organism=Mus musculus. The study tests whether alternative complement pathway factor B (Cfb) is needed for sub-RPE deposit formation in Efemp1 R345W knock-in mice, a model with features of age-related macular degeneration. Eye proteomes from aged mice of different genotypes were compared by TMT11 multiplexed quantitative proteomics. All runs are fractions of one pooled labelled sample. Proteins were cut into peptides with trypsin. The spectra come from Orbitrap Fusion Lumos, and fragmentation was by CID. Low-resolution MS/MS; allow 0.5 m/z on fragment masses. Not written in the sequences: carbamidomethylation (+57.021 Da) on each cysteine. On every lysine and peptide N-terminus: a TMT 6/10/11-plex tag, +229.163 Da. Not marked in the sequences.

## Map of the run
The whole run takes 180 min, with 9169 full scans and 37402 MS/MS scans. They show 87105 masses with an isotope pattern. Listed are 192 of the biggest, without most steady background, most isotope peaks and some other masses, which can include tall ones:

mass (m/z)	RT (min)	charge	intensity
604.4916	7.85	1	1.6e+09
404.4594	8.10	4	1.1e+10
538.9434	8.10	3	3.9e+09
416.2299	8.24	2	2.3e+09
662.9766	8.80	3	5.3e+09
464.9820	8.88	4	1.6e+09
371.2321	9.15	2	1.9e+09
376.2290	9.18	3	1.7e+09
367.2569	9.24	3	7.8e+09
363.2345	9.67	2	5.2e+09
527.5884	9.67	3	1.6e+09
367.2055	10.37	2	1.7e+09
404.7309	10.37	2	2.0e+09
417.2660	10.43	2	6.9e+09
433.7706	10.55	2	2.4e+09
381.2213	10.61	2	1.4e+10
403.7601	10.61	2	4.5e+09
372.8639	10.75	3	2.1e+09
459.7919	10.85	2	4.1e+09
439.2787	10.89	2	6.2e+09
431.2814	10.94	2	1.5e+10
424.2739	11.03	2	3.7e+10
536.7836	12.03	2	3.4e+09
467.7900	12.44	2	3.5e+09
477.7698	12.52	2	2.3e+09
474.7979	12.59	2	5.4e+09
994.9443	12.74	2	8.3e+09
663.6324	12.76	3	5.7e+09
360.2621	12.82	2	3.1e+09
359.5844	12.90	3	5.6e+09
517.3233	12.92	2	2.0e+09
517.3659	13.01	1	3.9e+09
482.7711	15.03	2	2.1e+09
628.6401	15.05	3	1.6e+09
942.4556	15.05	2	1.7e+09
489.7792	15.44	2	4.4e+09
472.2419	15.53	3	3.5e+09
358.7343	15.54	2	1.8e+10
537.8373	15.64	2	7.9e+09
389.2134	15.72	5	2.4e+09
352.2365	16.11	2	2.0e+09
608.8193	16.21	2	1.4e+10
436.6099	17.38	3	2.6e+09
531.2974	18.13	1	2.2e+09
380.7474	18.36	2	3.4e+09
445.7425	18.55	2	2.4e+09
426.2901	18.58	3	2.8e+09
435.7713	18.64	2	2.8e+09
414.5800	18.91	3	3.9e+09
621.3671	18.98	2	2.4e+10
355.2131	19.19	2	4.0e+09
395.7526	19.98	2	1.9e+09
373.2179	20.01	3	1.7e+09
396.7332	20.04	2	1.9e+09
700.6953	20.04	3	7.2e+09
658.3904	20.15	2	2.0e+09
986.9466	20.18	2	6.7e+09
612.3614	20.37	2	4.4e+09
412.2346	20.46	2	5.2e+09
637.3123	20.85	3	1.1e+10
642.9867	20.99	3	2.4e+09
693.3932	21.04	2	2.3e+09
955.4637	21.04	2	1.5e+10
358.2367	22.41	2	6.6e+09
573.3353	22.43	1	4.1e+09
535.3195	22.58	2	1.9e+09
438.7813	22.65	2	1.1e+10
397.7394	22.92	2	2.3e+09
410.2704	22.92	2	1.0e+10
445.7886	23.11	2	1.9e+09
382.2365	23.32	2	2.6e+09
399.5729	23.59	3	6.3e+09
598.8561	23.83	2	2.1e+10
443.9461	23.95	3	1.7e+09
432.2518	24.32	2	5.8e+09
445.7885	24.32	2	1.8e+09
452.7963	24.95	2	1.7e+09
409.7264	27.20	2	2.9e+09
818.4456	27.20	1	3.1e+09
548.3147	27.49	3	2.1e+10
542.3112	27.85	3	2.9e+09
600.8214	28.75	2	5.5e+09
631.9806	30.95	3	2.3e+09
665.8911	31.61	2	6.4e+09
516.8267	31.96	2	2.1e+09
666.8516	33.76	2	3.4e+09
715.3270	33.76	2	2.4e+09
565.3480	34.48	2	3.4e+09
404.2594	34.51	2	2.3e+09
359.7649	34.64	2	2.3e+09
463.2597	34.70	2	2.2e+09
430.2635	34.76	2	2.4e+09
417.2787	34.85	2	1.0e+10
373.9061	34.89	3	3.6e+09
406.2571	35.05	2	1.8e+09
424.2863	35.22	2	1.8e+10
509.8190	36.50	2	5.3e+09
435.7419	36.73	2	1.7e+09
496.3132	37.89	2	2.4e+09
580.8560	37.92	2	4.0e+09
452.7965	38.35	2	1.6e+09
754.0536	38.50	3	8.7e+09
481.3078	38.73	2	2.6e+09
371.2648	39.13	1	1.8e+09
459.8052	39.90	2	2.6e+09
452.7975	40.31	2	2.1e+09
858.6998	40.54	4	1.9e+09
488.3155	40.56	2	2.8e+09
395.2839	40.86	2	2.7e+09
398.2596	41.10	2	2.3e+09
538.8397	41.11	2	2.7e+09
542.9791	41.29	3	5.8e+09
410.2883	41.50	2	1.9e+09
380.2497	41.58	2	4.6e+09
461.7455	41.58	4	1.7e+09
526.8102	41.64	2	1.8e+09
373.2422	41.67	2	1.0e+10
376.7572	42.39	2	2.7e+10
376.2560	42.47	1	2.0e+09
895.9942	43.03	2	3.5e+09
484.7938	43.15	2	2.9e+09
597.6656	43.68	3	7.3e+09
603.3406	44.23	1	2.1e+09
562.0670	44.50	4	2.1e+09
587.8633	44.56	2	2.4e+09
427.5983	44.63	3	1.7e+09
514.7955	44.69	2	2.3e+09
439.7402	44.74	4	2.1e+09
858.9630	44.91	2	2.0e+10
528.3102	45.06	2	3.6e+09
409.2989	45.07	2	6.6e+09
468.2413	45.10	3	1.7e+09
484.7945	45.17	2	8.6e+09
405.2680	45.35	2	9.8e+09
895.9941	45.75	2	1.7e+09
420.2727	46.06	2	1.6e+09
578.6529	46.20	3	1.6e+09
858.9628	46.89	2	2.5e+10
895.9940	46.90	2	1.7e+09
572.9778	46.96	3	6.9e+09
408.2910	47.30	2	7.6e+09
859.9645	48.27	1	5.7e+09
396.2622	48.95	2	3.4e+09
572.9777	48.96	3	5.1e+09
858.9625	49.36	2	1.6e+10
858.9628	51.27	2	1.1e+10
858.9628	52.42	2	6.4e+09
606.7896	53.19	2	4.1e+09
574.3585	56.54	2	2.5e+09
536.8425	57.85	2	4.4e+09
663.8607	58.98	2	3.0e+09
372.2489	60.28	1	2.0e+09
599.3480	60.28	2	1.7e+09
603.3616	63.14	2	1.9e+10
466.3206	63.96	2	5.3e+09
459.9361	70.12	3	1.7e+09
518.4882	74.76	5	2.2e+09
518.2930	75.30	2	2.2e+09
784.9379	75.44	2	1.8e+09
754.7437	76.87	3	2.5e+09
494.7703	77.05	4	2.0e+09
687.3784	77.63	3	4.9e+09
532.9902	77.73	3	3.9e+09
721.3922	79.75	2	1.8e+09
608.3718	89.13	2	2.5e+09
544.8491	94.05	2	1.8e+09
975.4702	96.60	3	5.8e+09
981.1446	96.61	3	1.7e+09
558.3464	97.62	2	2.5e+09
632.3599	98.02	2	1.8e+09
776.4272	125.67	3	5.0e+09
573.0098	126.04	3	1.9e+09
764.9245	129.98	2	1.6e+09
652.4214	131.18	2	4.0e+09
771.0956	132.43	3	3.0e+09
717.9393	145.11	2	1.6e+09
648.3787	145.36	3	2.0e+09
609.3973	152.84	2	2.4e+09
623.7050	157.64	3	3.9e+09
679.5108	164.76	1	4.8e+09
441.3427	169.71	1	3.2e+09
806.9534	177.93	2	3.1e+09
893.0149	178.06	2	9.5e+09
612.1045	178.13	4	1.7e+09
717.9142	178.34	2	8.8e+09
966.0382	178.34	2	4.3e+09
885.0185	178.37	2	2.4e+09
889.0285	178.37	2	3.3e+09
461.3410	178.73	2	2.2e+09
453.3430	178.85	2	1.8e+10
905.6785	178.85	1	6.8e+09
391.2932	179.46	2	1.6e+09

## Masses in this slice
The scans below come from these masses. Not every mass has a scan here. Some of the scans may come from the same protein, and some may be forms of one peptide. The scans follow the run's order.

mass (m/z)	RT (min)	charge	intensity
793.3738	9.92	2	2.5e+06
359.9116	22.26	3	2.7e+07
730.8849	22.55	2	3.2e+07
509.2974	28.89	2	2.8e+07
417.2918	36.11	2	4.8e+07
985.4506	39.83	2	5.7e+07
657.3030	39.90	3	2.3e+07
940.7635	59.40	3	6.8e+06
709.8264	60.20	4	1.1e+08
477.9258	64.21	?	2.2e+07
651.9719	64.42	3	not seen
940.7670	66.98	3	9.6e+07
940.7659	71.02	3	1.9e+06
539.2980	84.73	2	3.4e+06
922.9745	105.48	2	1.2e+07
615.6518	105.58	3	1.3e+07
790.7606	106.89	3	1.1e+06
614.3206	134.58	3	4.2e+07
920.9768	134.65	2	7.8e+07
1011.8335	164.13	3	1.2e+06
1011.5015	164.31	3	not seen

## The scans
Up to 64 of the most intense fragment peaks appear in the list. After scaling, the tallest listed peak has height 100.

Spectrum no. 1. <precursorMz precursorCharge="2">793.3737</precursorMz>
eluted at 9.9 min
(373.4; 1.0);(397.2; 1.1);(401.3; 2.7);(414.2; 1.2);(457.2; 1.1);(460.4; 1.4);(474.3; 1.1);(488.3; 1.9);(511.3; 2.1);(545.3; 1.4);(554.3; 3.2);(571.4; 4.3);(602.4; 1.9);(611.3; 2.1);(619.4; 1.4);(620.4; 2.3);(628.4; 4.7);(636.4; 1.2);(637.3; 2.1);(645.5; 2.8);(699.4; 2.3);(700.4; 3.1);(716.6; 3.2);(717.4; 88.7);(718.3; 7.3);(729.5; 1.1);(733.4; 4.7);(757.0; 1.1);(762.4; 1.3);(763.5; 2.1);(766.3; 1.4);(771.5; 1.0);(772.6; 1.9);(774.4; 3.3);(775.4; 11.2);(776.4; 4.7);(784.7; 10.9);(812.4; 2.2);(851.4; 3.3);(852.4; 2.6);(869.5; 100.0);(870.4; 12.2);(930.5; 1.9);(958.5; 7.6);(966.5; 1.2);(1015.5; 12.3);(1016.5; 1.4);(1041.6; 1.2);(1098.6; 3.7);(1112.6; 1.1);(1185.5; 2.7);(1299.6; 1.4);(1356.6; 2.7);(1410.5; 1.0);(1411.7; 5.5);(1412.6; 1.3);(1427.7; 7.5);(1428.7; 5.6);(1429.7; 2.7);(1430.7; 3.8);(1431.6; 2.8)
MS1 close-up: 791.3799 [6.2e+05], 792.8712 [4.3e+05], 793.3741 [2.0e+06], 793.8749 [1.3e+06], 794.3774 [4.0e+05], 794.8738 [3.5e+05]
Peak identities: 401.3 -> b2; 474.3 -> y4; 554.3 -> y5-NH3; 571.4 -> y5; 611.3 -> y6-NH3; 628.4 -> y6; 700.4 -> b6-NH3; 717.4 -> b6; 718.3 -> b6+i; 774.4 -> b7; 784.7 -> p-H2O²⁺; 812.4 -> y8; 851.4 -> y9-H2O; 869.5 -> y9; 958.5 -> b9; 1015.5 -> b10; 1016.5 -> b10+i; 1098.6 -> y12; 1112.6 -> b11; 1185.5 -> y13; 1411.7 -> b14; 1412.6 -> b14+i
Assignment: GNSGGDGP[+15.9949]AGPP[+15.9949]GER, probability 75% or none of these, probability 25%
Source protein: Collagen alpha-1(V) chain (Col5a1, O88207), if the peptide is right

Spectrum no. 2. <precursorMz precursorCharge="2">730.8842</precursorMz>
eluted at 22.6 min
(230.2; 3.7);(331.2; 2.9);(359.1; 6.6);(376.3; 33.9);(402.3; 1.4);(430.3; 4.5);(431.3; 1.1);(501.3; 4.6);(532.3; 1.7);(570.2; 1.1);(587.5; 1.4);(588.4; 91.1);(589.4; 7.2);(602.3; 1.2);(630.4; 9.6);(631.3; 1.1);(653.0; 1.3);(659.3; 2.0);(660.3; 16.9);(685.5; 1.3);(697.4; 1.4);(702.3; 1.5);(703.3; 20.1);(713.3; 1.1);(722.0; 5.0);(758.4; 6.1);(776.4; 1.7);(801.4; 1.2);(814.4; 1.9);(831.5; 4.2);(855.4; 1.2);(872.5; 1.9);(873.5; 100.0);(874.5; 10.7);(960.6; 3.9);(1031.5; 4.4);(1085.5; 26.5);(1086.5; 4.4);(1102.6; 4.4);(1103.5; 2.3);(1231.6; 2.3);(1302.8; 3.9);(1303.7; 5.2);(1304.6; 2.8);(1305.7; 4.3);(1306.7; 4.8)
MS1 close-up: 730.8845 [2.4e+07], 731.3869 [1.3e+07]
Peak identities: 331.2 -> a1; 359.1 -> b1; 376.3 -> y1; 402.3 -> a2; 430.3 -> b2; 431.3 -> b2+i; 501.3 -> b3; 588.4 -> y3; 589.4 -> y3+i; 630.4 -> b4; 631.3 -> b4+i; 703.3 -> y4; 722.0 -> p-H2O²⁺; 758.4 -> b5; 831.5 -> y5; 855.4 -> b6-H2O; 873.5 -> b6; 874.5 -> b6+i; 960.6 -> y6; 1031.5 -> y7; 1085.5 -> b8; 1086.5 -> b8+i; 1102.6 -> y8; 1103.5 -> y8+i
Assignment: EAAEQDPDK, probability 99%
Source protein: Crooked neck-like protein 1 (Crnkl1, P63154)

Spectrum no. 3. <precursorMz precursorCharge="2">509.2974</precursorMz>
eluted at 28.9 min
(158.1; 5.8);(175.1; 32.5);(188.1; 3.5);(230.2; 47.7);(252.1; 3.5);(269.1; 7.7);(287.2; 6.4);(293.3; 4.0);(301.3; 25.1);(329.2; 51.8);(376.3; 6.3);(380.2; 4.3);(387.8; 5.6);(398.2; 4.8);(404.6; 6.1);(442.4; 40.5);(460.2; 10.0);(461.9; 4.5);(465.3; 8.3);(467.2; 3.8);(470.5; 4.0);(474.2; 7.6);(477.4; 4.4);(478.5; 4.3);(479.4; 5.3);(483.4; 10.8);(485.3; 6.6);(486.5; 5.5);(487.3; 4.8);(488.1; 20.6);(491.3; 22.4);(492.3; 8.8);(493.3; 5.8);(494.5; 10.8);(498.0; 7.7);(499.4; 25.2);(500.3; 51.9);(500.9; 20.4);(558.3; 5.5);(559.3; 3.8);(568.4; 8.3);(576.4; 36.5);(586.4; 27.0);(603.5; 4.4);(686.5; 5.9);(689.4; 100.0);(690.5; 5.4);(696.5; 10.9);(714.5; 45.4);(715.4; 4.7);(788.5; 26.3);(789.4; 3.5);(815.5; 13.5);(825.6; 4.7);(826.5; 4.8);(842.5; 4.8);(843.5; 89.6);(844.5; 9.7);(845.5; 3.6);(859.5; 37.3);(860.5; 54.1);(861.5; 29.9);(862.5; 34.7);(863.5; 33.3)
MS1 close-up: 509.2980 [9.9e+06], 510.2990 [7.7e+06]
Peak identities: 158.1 -> y1-NH3; 175.1 -> y1; 287.2 -> y2-NH3; 301.3 -> a1; 329.2 -> b1; 442.4 -> b2; 499.4 -> b3; 500.3 -> p-H2O²⁺; 568.4 -> b4-H2O; 576.4 -> y5; 586.4 -> b4; 686.5 -> a5; 689.4 -> y6; 690.5 -> y6+i; 696.5 -> b5-H2O; 714.5 -> b5; 715.4 -> b5+i; 815.5 -> a6; 825.6 -> b6-H2O; 826.5 -> b6-NH3; 843.5 -> b6; 844.5 -> b6+i
Assignment: VLGSQER, probability 99%
Source protein: 182 kDa tankyrase-1-binding protein (Tnks1bp1, P58871)

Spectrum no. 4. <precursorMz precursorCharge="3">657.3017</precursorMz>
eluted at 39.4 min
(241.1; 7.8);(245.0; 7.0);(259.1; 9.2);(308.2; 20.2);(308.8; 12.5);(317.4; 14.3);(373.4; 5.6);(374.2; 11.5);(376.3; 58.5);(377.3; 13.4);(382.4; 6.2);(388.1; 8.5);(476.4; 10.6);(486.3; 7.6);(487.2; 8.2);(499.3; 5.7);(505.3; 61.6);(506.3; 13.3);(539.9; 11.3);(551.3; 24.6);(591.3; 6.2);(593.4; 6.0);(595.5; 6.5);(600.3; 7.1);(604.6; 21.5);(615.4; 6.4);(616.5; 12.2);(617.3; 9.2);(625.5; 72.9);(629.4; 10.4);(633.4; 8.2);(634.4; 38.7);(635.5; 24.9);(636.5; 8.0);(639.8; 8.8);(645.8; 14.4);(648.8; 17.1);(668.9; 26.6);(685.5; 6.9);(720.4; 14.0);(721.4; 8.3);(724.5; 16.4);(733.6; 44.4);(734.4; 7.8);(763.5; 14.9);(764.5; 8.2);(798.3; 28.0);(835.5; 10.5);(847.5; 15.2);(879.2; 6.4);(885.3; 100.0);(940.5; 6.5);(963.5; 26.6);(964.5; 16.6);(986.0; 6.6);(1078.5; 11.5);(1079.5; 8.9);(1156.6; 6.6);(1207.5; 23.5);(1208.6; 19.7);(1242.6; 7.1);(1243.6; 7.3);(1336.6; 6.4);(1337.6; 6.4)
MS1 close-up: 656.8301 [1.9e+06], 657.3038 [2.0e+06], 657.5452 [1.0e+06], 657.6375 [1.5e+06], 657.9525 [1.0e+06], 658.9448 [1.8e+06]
Peak identities: 376.3 -> y1; 382.4 -> y4²⁺; 476.4 -> b2; 505.3 -> y2; 506.3 -> y2+i; 539.9 -> b7²⁺; 591.3 -> b3; 604.6 -> b8²⁺; 616.5 -> y3-H2O; 625.5 -> y8²⁺; 634.4 -> y3; 668.9 -> b9²⁺; 720.4 -> b4; 721.4 -> b4+i; 724.5 -> b10-H2O²⁺; 733.6 -> b10²⁺; 763.5 -> y4; 764.5 -> y4+i; 798.3 -> b11²⁺; 835.5 -> b5; 963.5 -> b6; 964.5 -> b6+i; 1078.5 -> b7; 1079.5 -> b7+i; 1207.5 -> b8; 1208.6 -> b8+i; 1336.6 -> b9; 1337.6 -> b9+i
Assignment: M[+15.9949]VDEDQDEEEEK, probability 99%
Source protein: Complexin-4 (Cplx4, Q80WM3)

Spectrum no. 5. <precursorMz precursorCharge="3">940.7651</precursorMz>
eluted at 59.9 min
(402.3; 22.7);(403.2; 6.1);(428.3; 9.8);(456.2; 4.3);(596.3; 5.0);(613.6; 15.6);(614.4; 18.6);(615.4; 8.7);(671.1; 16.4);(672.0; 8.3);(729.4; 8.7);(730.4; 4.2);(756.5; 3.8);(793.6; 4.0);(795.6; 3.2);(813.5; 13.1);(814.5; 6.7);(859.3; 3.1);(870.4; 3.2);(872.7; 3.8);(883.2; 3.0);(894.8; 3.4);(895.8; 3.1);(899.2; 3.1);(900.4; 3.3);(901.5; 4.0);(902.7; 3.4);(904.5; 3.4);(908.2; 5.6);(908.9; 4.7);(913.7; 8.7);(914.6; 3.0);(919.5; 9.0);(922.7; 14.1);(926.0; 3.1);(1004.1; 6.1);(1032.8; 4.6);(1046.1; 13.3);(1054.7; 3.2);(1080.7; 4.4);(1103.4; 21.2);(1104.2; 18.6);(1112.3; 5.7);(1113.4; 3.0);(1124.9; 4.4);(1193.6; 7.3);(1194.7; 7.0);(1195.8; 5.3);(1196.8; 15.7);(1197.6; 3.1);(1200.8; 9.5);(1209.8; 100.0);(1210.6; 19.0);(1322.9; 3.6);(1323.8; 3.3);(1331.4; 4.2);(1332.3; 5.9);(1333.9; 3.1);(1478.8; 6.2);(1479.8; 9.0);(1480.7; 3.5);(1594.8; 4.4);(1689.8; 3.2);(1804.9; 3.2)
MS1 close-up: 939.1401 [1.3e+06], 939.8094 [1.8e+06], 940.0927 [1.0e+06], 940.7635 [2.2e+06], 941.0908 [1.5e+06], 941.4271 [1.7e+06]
Peak identities: 402.3 -> b2; 403.2 -> b2+i; 428.3 -> y4; 596.3 -> y6-H2O; 614.4 -> y6; 615.4 -> y6+i; 671.1 -> y13-H2O²⁺ or y13-NH3²⁺; 729.4 -> y7; 730.4 -> y7+i; 756.5 -> b6; 813.5 -> b7; 901.5 -> y9; 1080.7 -> b10; 1193.6 -> b11; 1194.7 -> b11+i; 1209.8 -> y25²⁺
Assignment: GDP[+15.9949]GPSGPP[+15.9949]GIPGDDGERGDDGEVGPR, probability 35% or none of these, probability 65%
Source protein: Collagen alpha-1(V) chain (Col5a1, O88207), if the peptide is right

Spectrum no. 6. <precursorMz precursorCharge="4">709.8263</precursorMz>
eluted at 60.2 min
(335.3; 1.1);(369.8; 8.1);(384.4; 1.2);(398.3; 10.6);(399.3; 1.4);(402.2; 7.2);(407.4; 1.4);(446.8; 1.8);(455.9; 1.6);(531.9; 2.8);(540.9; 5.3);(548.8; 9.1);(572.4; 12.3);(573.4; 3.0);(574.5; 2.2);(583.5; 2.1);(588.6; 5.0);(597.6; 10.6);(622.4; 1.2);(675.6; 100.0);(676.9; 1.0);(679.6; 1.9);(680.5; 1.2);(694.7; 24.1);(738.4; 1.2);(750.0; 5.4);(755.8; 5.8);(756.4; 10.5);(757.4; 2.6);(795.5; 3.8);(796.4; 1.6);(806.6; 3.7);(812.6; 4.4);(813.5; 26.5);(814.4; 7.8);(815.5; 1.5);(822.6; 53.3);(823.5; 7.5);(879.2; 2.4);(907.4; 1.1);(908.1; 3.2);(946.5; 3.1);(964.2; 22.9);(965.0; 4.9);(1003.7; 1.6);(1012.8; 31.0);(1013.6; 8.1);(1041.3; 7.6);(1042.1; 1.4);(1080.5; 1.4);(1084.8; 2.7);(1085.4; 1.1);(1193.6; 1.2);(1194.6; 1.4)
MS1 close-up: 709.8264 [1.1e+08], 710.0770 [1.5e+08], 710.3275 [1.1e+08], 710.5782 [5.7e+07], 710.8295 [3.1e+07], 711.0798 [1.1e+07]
Peak identities: 402.2 -> b2; 548.8 -> y16³⁺; 572.4 -> b4; 573.4 -> b4+i; 597.6 -> b11²⁺; 675.6 -> y20³⁺; 694.7 -> y21³⁺; 755.8 -> y23³⁺; 756.4 -> b6; 757.4 -> b6+i; 795.5 -> b7-H2O; 796.4 -> b7-H2O+i; 812.6 -> y25³⁺; 813.5 -> b7; 814.4 -> b7+i; 822.6 -> y16²⁺; 879.2 -> y17²⁺; 964.2 -> y19²⁺; 1012.8 -> y20²⁺; 1041.3 -> y21²⁺; 1084.8 -> y22²⁺
Assignment: GDP[+15.9949]GPSGPP[+15.9949]GIP[+15.9949]GDDGERGDDGEVGPR, probability 35% or none of these, probability 65%
Source protein: Collagen alpha-1(V) chain (Col5a1, O88207), if the peptide is right

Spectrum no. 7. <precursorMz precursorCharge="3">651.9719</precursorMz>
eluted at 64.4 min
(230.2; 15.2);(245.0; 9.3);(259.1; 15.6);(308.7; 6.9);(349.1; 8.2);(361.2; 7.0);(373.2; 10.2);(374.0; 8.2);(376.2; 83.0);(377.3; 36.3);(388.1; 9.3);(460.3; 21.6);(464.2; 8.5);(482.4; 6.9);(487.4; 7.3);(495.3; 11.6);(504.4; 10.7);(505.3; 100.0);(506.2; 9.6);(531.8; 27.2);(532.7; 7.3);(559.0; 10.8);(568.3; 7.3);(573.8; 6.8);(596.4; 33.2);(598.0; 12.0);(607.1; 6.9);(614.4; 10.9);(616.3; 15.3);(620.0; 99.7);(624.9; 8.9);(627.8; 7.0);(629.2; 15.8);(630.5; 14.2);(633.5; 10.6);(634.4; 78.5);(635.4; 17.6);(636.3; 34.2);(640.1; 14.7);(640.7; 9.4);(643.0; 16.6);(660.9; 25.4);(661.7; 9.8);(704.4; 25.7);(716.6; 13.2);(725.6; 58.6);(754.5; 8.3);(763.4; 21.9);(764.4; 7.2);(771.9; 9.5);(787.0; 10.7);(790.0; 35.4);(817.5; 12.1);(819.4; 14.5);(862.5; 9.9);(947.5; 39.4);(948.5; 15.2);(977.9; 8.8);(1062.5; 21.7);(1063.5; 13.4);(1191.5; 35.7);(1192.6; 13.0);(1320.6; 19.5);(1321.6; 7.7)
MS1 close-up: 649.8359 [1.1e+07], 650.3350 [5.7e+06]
Against scan 4, this peptide measures about 15.99 Da lighter. The peaks in common include that scan's y1, y2, y3 and y4. Moved by the same mass: that scan's b2 to 460.3, b4 to 704.4, b5 to 819.4, b6 to 947.5, b7 to 1062.5.
Peak identities: 308.7 -> y3-H2O²⁺; 361.2 -> b1; 376.2 -> y1; 460.3 -> b2; 487.4 -> y2-H2O; 495.3 -> y6-H2O²⁺; 504.4 -> y6²⁺; 505.3 -> y2; 506.2 -> y2+i; 531.8 -> b7²⁺; 568.3 -> y7²⁺; 596.4 -> b8²⁺; 634.4 -> y3; 635.4 -> y3+i; 660.9 -> b9²⁺; 704.4 -> b4; 716.6 -> b10-H2O²⁺; 725.6 -> b10²⁺; 763.4 -> y4; 764.4 -> y4+i; 790.0 -> b11²⁺; 819.4 -> b5; 947.5 -> b6; 948.5 -> b6+i; 1062.5 -> b7; 1063.5 -> b7+i; 1191.5 -> b8; 1192.6 -> b8+i; 1320.6 -> b9; 1321.6 -> b9+i
Assignment: MVDEDQDEEEEK, probability 99%
Source protein: Complexin-4 (Cplx4, Q80WM3)

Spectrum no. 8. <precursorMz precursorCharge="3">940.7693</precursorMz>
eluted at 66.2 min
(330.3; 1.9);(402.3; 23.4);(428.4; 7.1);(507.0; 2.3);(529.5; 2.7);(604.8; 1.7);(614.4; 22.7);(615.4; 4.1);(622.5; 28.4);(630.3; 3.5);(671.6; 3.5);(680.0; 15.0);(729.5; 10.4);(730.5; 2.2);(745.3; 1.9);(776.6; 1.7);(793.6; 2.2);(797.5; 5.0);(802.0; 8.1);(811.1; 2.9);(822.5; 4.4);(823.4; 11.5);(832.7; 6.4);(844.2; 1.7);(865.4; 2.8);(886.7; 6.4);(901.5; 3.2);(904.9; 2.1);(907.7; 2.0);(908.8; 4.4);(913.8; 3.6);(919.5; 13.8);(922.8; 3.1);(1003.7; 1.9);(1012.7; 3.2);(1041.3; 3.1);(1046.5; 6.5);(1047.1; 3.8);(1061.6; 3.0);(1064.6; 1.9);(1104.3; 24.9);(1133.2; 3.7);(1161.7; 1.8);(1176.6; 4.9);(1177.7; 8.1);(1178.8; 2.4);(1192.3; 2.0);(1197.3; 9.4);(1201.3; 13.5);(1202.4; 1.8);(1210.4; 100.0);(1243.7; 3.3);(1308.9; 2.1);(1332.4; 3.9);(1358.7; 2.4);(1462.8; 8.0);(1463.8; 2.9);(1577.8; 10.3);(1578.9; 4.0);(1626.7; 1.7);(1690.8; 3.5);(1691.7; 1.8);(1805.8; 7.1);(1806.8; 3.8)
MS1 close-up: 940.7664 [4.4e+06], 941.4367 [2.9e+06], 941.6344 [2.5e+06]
Peak identities: 402.3 -> b2; 428.4 -> y4; 529.5 -> y10²⁺; 614.4 -> y6; 615.4 -> y6+i; 622.5 -> y12²⁺; 680.0 -> y13²⁺; 729.5 -> y7; 730.5 -> y7+i; 797.5 -> b7; 822.5 -> y16²⁺; 901.5 -> y9; 1012.7 -> y20²⁺; 1041.3 -> y21²⁺; 1064.6 -> b10; 1104.3 -> b21²⁺; 1177.7 -> b11; 1178.8 -> b11+i; 1197.3 -> b23²⁺; 1201.3 -> y25-H2O²⁺; 1210.4 -> y25²⁺; 1243.7 -> y12; 1358.7 -> y13; 1462.8 -> b14; 1463.8 -> b14+i; 1577.8 -> b15; 1578.9 -> b15+i
Assignment: GDPGPSGPP[+15.9949]GIP[+15.9949]GDDGERGDDGEVGPR, probability 70% or none of these, probability 30%
Source protein: Collagen alpha-1(V) chain (Col5a1, O88207), if the peptide is right

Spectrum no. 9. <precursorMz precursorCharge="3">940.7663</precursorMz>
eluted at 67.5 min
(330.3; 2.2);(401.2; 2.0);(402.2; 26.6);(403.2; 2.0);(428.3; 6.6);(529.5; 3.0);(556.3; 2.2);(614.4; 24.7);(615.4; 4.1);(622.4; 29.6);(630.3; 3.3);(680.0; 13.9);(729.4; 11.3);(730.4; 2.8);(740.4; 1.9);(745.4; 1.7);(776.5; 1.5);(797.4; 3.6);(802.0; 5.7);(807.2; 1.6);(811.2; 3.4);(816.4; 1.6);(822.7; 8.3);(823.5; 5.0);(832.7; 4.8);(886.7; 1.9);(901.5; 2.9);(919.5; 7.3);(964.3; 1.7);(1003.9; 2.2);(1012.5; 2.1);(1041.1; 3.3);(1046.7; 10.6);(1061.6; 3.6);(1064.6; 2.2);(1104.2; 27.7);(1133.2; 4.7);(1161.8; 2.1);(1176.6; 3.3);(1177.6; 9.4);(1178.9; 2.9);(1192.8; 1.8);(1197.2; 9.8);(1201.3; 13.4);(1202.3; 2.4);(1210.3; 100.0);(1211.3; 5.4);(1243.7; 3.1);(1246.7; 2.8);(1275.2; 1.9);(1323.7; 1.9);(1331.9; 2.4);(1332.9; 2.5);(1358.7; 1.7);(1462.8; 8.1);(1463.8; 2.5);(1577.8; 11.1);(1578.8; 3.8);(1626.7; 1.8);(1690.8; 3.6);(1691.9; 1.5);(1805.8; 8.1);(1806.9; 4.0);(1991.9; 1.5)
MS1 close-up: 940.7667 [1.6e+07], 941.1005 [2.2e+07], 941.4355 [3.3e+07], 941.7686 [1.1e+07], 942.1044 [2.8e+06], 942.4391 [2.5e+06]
Peak identities: nothing assigned
Assignment: unknown

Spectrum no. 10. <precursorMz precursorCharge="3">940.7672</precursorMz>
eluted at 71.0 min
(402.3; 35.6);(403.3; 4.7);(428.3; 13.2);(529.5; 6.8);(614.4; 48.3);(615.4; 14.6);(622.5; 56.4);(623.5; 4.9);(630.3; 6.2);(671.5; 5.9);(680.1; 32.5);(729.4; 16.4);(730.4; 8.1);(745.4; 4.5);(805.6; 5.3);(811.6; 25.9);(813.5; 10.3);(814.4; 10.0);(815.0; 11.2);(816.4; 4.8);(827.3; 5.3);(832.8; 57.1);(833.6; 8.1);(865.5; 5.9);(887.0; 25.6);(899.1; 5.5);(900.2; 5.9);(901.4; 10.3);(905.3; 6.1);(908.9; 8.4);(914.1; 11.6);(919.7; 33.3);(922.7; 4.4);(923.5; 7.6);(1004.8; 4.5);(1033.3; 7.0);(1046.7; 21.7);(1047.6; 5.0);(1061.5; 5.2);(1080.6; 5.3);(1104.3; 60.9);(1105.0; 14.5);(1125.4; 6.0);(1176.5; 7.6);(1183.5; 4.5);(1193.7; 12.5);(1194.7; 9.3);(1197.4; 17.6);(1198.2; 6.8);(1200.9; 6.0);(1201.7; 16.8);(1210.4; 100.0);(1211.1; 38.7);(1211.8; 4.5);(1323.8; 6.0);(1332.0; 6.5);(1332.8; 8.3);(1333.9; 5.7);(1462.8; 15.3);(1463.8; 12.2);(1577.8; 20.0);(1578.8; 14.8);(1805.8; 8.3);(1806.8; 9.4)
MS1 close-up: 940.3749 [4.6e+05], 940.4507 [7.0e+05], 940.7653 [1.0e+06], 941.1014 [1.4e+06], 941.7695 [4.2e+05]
Peak identities: 402.3 -> b2; 403.3 -> b2+i; 428.3 -> y4; 529.5 -> y10²⁺; 614.4 -> y6; 615.4 -> y6+i; 622.5 -> y12²⁺; 680.1 -> y13²⁺; 729.4 -> y7; 730.4 -> y7+i; 805.6 -> y16-H2O²⁺; 813.5 -> b7; 827.3 -> y8-NH3; 901.4 -> y9; 1004.8 -> y20²⁺; 1033.3 -> y21²⁺; 1046.7 -> b20²⁺; 1080.6 -> b10; 1104.3 -> b21²⁺; 1125.4 -> y23²⁺; 1193.7 -> b11; 1194.7 -> b11+i; 1197.4 -> b23²⁺; 1210.4 -> y25²⁺; 1323.8 -> b26²⁺; 1462.8 -> b14; 1463.8 -> b14+i; 1577.8 -> b15; 1578.8 -> b15+i
Assignment: GDP[+15.9949]GPSGPP[+15.9949]GIPGDDGERGDDGEVGPR, probability 65% or none of these, probability 35%
Source protein: Collagen alpha-1(V) chain (Col5a1, O88207), if the peptide is right

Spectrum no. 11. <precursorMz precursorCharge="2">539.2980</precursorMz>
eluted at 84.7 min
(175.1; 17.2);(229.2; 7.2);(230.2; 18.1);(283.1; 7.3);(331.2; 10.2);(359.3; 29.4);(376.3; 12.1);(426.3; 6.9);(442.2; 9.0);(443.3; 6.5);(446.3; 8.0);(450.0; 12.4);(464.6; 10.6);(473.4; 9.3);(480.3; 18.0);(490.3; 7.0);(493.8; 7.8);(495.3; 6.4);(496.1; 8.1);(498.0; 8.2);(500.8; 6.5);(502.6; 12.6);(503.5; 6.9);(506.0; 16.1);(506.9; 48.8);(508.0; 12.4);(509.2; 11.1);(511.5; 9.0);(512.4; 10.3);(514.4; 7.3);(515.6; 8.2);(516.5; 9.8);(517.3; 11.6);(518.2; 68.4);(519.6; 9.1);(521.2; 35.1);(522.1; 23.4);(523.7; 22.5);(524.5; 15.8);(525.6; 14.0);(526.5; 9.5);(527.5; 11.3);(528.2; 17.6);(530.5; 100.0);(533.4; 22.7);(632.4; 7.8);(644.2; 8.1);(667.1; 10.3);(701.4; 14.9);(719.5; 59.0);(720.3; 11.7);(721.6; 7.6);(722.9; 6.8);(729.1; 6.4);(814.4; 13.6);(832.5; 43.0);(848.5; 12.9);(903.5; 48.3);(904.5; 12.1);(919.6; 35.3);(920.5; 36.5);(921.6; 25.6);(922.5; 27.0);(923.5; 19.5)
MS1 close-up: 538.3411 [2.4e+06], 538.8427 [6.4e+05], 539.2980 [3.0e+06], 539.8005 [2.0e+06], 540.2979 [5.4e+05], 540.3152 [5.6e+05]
Peak identities: 175.1 -> y1; 229.2 -> y2-NH3; 331.2 -> a1; 359.3 -> b1 or y3; 446.3 -> y4; 517.3 -> a2; 530.5 -> p-H2O²⁺; 533.4 -> y5; 632.4 -> b3; 701.4 -> b4-H2O or y6-H2O; 719.5 -> y6; 720.3 -> y6+i; 814.4 -> b5-H2O; 832.5 -> b5; 903.5 -> b6; 904.5 -> b6+i
Assignment: EWSSLAR, probability 98%
Source protein: AMP deaminase 3 (Ampd3, O08739)

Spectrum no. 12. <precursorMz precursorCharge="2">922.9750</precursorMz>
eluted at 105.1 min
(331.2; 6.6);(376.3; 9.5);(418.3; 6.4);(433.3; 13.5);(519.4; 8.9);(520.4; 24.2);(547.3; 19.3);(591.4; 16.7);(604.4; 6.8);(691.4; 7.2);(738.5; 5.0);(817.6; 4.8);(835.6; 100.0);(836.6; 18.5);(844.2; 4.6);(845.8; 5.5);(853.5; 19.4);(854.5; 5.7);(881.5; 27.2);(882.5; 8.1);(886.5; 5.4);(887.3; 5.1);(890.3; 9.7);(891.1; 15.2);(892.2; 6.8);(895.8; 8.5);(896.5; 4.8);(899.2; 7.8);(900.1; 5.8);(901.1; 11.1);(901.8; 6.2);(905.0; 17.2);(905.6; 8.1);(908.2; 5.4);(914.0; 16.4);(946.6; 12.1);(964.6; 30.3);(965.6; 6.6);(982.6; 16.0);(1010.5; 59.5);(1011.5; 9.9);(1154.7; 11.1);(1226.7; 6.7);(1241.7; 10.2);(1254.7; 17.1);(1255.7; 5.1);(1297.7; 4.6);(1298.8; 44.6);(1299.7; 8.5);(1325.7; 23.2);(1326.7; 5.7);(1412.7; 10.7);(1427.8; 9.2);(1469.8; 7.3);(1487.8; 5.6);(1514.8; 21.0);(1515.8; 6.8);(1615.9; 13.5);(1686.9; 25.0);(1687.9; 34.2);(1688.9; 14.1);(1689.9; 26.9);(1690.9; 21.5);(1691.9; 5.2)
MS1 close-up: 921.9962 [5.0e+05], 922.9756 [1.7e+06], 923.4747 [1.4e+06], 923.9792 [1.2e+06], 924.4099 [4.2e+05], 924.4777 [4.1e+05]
Peak identities: 331.2 -> b1; 376.3 -> y1; 418.3 -> b2; 433.3 -> y2; 519.4 -> a3; 520.4 -> y3; 547.3 -> b3; 591.4 -> y4; 604.4 -> b4; 691.4 -> b5; 738.5 -> y5; 817.6 -> y6-H2O; 835.6 -> y6; 836.6 -> y6+i; 853.5 -> a6; 881.5 -> b6; 882.5 -> b6+i; 914.0 -> p-H2O²⁺; 946.6 -> y7-H2O; 964.6 -> y7; 965.6 -> y7+i; 982.6 -> a7; 1010.5 -> b7; 1011.5 -> b7+i; 1154.7 -> y8; 1226.7 -> a9; 1241.7 -> y9; 1254.7 -> b9; 1255.7 -> b9+i; 1297.7 -> a10; 1298.8 -> y10; 1299.7 -> y10+i; 1325.7 -> b10; 1326.7 -> b10+i; 1412.7 -> b11; 1427.8 -> y11; 1469.8 -> b12; 1514.8 -> y12; 1515.8 -> y12+i
Assignment: TSEGSW[+3.9949]EPFASGK, probability 90%
Source protein: Transthyretin (Ttr, P07309)

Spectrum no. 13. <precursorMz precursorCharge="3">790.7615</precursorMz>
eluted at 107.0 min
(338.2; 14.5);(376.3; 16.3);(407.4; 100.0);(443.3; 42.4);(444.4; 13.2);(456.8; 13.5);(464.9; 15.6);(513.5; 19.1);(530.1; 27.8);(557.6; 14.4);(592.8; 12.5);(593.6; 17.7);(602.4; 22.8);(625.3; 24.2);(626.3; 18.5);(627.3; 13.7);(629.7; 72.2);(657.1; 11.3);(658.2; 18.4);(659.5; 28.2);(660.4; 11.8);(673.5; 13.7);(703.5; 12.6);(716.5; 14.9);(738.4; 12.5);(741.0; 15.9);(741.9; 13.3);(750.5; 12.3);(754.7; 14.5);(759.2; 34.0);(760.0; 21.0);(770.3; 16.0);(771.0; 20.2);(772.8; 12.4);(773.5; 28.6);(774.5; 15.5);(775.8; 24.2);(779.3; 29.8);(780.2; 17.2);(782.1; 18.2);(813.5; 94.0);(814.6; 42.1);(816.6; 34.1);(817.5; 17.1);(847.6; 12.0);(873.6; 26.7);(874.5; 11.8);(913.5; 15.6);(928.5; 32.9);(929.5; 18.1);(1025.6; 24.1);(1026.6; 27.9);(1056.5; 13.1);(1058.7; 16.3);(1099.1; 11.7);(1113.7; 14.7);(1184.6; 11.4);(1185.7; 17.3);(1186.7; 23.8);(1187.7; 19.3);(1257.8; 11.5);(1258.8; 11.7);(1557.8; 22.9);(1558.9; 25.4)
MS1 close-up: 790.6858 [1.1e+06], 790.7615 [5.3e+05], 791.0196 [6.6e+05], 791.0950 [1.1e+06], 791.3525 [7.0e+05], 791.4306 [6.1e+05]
Peak identities: 376.3 -> y1; 407.4 -> y6²⁺; 464.9 -> y7²⁺; 557.6 -> y9²⁺; 592.8 -> y10²⁺; 602.4 -> b4; 629.7 -> b11²⁺; 657.1 -> y11²⁺; 658.2 -> b12²⁺; 659.5 -> y4; 660.4 -> y4+i; 703.5 -> b5; 716.5 -> y5; 779.3 -> b14²⁺; 813.5 -> y6; 814.6 -> y6+i; 816.6 -> b6; 817.5 -> b6+i; 847.6 -> b16-H2O²⁺; 873.6 -> b7; 874.5 -> b7+i; 928.5 -> y7; 929.5 -> y7+i; 1056.5 -> y8; 1058.7 -> b9; 1113.7 -> y9; 1184.6 -> y10; 1186.7 -> b10; 1187.7 -> b10+i; 1257.8 -> b11; 1557.8 -> b14; 1558.9 -> b14+i
Assignment: TSAITLGNAQAGQDPGPGEK, probability 99%
Source protein: Ras-related protein Rab-25 (Rab25, Q9WTL2)

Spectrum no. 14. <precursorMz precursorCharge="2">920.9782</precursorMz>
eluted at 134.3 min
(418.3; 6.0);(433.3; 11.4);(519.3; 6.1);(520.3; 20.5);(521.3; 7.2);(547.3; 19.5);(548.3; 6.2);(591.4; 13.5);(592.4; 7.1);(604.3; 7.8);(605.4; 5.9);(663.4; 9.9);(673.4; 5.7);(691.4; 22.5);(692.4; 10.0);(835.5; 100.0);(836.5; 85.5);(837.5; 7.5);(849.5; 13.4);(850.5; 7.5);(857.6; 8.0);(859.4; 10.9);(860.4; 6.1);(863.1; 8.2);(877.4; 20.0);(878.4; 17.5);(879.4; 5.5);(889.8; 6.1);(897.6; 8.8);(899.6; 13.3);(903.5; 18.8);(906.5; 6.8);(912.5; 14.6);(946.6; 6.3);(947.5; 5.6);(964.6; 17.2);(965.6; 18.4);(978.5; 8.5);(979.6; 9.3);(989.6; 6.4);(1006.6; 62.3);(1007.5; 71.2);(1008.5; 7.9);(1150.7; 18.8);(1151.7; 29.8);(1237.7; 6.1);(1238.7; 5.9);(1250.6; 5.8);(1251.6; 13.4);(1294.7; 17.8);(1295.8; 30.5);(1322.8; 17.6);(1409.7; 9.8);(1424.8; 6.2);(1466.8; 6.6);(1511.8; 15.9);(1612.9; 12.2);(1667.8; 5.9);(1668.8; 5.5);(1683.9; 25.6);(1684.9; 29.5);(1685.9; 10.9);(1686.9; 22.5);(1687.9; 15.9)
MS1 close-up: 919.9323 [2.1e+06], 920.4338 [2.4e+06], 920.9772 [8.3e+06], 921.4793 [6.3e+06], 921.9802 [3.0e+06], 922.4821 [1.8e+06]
Against scan 12, the neutral mass is about 3.99 Da lighter. Recurring here: scan 12's b3, b4, b5, y2, y3, y4, y6 and y7. Moved by the same mass: scan 12's b6 to 877.4, b7 to 1006.6, b9 to 1250.6, y8 to 1150.7, y9 to 1237.7.
Peak identities: 418.3 -> b2; 433.3 -> y2; 519.3 -> a3; 520.3 -> y3; 521.3 -> y3+i; 547.3 -> b3; 548.3 -> b3+i; 591.4 -> y4; 604.3 -> b4; 663.4 -> a5; 673.4 -> b5-H2O; 691.4 -> b5; 692.4 -> b5+i; 835.5 -> y6; 859.4 -> b6-H2O; 860.4 -> b6-H2O+i; 877.4 -> b6; 946.6 -> y7-H2O; 964.6 -> y7; 978.5 -> a7; 1006.6 -> b7; 1150.7 -> y8; 1237.7 -> y9; 1238.7 -> y9+i; 1250.6 -> b9; 1294.7 -> y10
Assignment: TSEGSWEPFASGK, probability 99%
Source protein: Transthyretin (Ttr, P07309)

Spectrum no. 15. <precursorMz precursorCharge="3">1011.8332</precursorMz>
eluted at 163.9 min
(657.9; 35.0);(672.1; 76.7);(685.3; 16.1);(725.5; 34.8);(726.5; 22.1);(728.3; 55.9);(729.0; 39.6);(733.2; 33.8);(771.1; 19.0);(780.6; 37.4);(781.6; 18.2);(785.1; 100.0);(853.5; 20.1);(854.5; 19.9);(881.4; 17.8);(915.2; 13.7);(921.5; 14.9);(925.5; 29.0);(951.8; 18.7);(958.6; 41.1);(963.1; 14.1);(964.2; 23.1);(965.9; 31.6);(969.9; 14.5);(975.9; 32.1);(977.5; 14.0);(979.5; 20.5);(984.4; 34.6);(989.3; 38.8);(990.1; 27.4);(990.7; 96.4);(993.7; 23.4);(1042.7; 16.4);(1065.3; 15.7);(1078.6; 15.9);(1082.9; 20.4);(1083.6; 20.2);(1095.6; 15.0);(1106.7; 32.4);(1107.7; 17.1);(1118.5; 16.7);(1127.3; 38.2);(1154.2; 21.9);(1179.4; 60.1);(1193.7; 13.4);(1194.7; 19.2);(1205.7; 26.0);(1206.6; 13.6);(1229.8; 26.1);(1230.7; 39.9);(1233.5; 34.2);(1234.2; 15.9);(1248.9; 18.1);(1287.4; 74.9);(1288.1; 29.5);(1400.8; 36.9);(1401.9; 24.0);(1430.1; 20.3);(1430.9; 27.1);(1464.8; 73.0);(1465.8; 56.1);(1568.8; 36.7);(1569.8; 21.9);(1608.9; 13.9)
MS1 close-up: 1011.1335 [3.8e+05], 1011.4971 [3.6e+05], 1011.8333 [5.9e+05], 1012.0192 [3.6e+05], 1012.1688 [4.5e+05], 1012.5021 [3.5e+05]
Peak identities: 672.1 -> b10²⁺; 728.3 -> b11²⁺; 733.2 -> y11²⁺; 780.6 -> y5; 781.6 -> y5+i; 785.1 -> b12²⁺; 958.6 -> b7; 964.2 -> b15²⁺; 1095.6 -> y17²⁺; 1106.7 -> y8; 1107.7 -> y8+i; 1127.3 -> b18²⁺; 1205.7 -> b9; 1206.6 -> b9+i; 1464.8 -> y11; 1465.8 -> y11+i; 1568.8 -> b12; 1569.8 -> b12+i
Assignment: ALENDADCSHLLPM[+15.9949]NPNDGSLFK isolated at M+1, probability 60% or ALENDADCSHLLP[+15.9949]MNPNDGSLFK isolated at M+1, probability 15% or none of these, probability 25%
Source protein: Plastin-1 (Pls1, Q3V0K9), if the peptide is right

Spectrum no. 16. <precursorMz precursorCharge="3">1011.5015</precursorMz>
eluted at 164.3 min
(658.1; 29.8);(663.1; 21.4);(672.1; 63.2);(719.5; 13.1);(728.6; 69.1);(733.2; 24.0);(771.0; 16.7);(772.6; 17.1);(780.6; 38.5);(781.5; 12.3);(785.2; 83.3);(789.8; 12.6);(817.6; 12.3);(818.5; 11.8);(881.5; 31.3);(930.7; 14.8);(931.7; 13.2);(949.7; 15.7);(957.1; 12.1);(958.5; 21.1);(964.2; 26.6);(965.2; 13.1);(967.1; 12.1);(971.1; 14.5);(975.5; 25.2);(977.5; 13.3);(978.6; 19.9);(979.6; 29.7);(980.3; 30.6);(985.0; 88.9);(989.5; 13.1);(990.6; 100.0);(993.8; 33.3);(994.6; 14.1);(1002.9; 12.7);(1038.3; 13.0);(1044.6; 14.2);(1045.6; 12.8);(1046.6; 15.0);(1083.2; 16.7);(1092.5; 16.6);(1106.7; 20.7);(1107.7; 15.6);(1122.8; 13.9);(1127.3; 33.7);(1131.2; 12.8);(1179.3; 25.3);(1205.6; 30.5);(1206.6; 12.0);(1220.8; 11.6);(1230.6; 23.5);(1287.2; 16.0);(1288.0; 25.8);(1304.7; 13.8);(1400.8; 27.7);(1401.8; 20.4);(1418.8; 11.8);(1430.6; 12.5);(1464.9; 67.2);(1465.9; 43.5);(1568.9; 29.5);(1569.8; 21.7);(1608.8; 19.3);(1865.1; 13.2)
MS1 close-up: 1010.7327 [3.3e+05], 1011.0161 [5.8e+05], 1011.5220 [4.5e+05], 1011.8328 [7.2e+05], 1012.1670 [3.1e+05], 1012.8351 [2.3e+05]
Peak identities: 672.1 -> b10²⁺; 719.5 -> b11-H2O²⁺; 728.6 -> b11²⁺; 733.2 -> y11²⁺; 772.6 -> b5; 780.6 -> y5; 781.5 -> y5+i; 785.2 -> b12²⁺; 789.8 -> y12²⁺; 958.5 -> b7; 964.2 -> b15²⁺; 1038.3 -> y16²⁺; 1106.7 -> y8; 1107.7 -> y8+i; 1127.3 -> b18²⁺; 1131.2 -> y18²⁺; 1205.6 -> b9; 1206.6 -> b9+i; 1220.8 -> y9; 1464.9 -> y11; 1465.9 -> y11+i; 1568.9 -> b12; 1569.8 -> b12+i
Assignment: ALENDADCSHLLPM[+15.9949]NPNDGSLFK, probability 90%
Source protein: Plastin-1 (Pls1, Q3V0K9)

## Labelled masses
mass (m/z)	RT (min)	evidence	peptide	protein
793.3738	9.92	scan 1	GNSGGDGP[+15.9949]AGPP[+15.9949]GER (uncertain)	Col5a1, if the peptide is right
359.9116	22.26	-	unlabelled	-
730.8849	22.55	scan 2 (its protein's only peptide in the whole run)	EAAEQDPDK	Crnkl1 (rests on one peptide)
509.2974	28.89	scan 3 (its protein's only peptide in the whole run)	VLGSQER	Tnks1bp1 (rests on one peptide)
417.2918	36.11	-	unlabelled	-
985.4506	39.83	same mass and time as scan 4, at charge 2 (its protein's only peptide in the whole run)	M[+15.9949]VDEDQDEEEEK	Cplx4 (rests on one peptide)
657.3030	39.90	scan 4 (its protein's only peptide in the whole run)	M[+15.9949]VDEDQDEEEEK	Cplx4 (rests on one peptide)
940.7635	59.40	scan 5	GDP[+15.9949]GPSGPP[+15.9949]GIPGDDGERGDDGEVGPR (only a guess)	Col5a1, if the peptide is right
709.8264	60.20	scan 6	GDP[+15.9949]GPSGPP[+15.9949]GIP[+15.9949]GDDGERGDDGEVGPR (only a guess)	Col5a1, if the peptide is right
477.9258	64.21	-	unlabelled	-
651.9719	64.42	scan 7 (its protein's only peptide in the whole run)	MVDEDQDEEEEK	Cplx4 (rests on one peptide)
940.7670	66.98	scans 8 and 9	GDPGPSGPP[+15.9949]GIP[+15.9949]GDDGERGDDGEVGPR (uncertain)	Col5a1, if the peptide is right
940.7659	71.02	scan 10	GDP[+15.9949]GPSGPP[+15.9949]GIPGDDGERGDDGEVGPR (uncertain)	Col5a1, if the peptide is right
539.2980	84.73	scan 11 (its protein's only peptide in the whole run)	EWSSLAR	Ampd3 (rests on one peptide)
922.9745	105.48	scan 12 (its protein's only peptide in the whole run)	TSEGSW[+3.9949]EPFASGK	Ttr (rests on one peptide)
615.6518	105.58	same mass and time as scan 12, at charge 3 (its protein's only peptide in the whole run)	TSEGSW[+3.9949]EPFASGK	Ttr (rests on one peptide)
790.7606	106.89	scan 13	TSAITLGNAQAGQDPGPGEK	Rab25
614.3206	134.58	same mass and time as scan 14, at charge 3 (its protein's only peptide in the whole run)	TSEGSWEPFASGK	Ttr (rests on one peptide)
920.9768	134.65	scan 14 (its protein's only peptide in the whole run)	TSEGSWEPFASGK	Ttr (rests on one peptide)
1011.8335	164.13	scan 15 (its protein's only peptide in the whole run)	ALENDADCSHLLPM[+15.9949]NPNDGSLFK isolated at M+1 (uncertain)	Pls1, if the peptide is right (rests on one peptide)
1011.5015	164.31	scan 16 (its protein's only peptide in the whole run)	ALENDADCSHLLPM[+15.9949]NPNDGSLFK	Pls1 (rests on one peptide)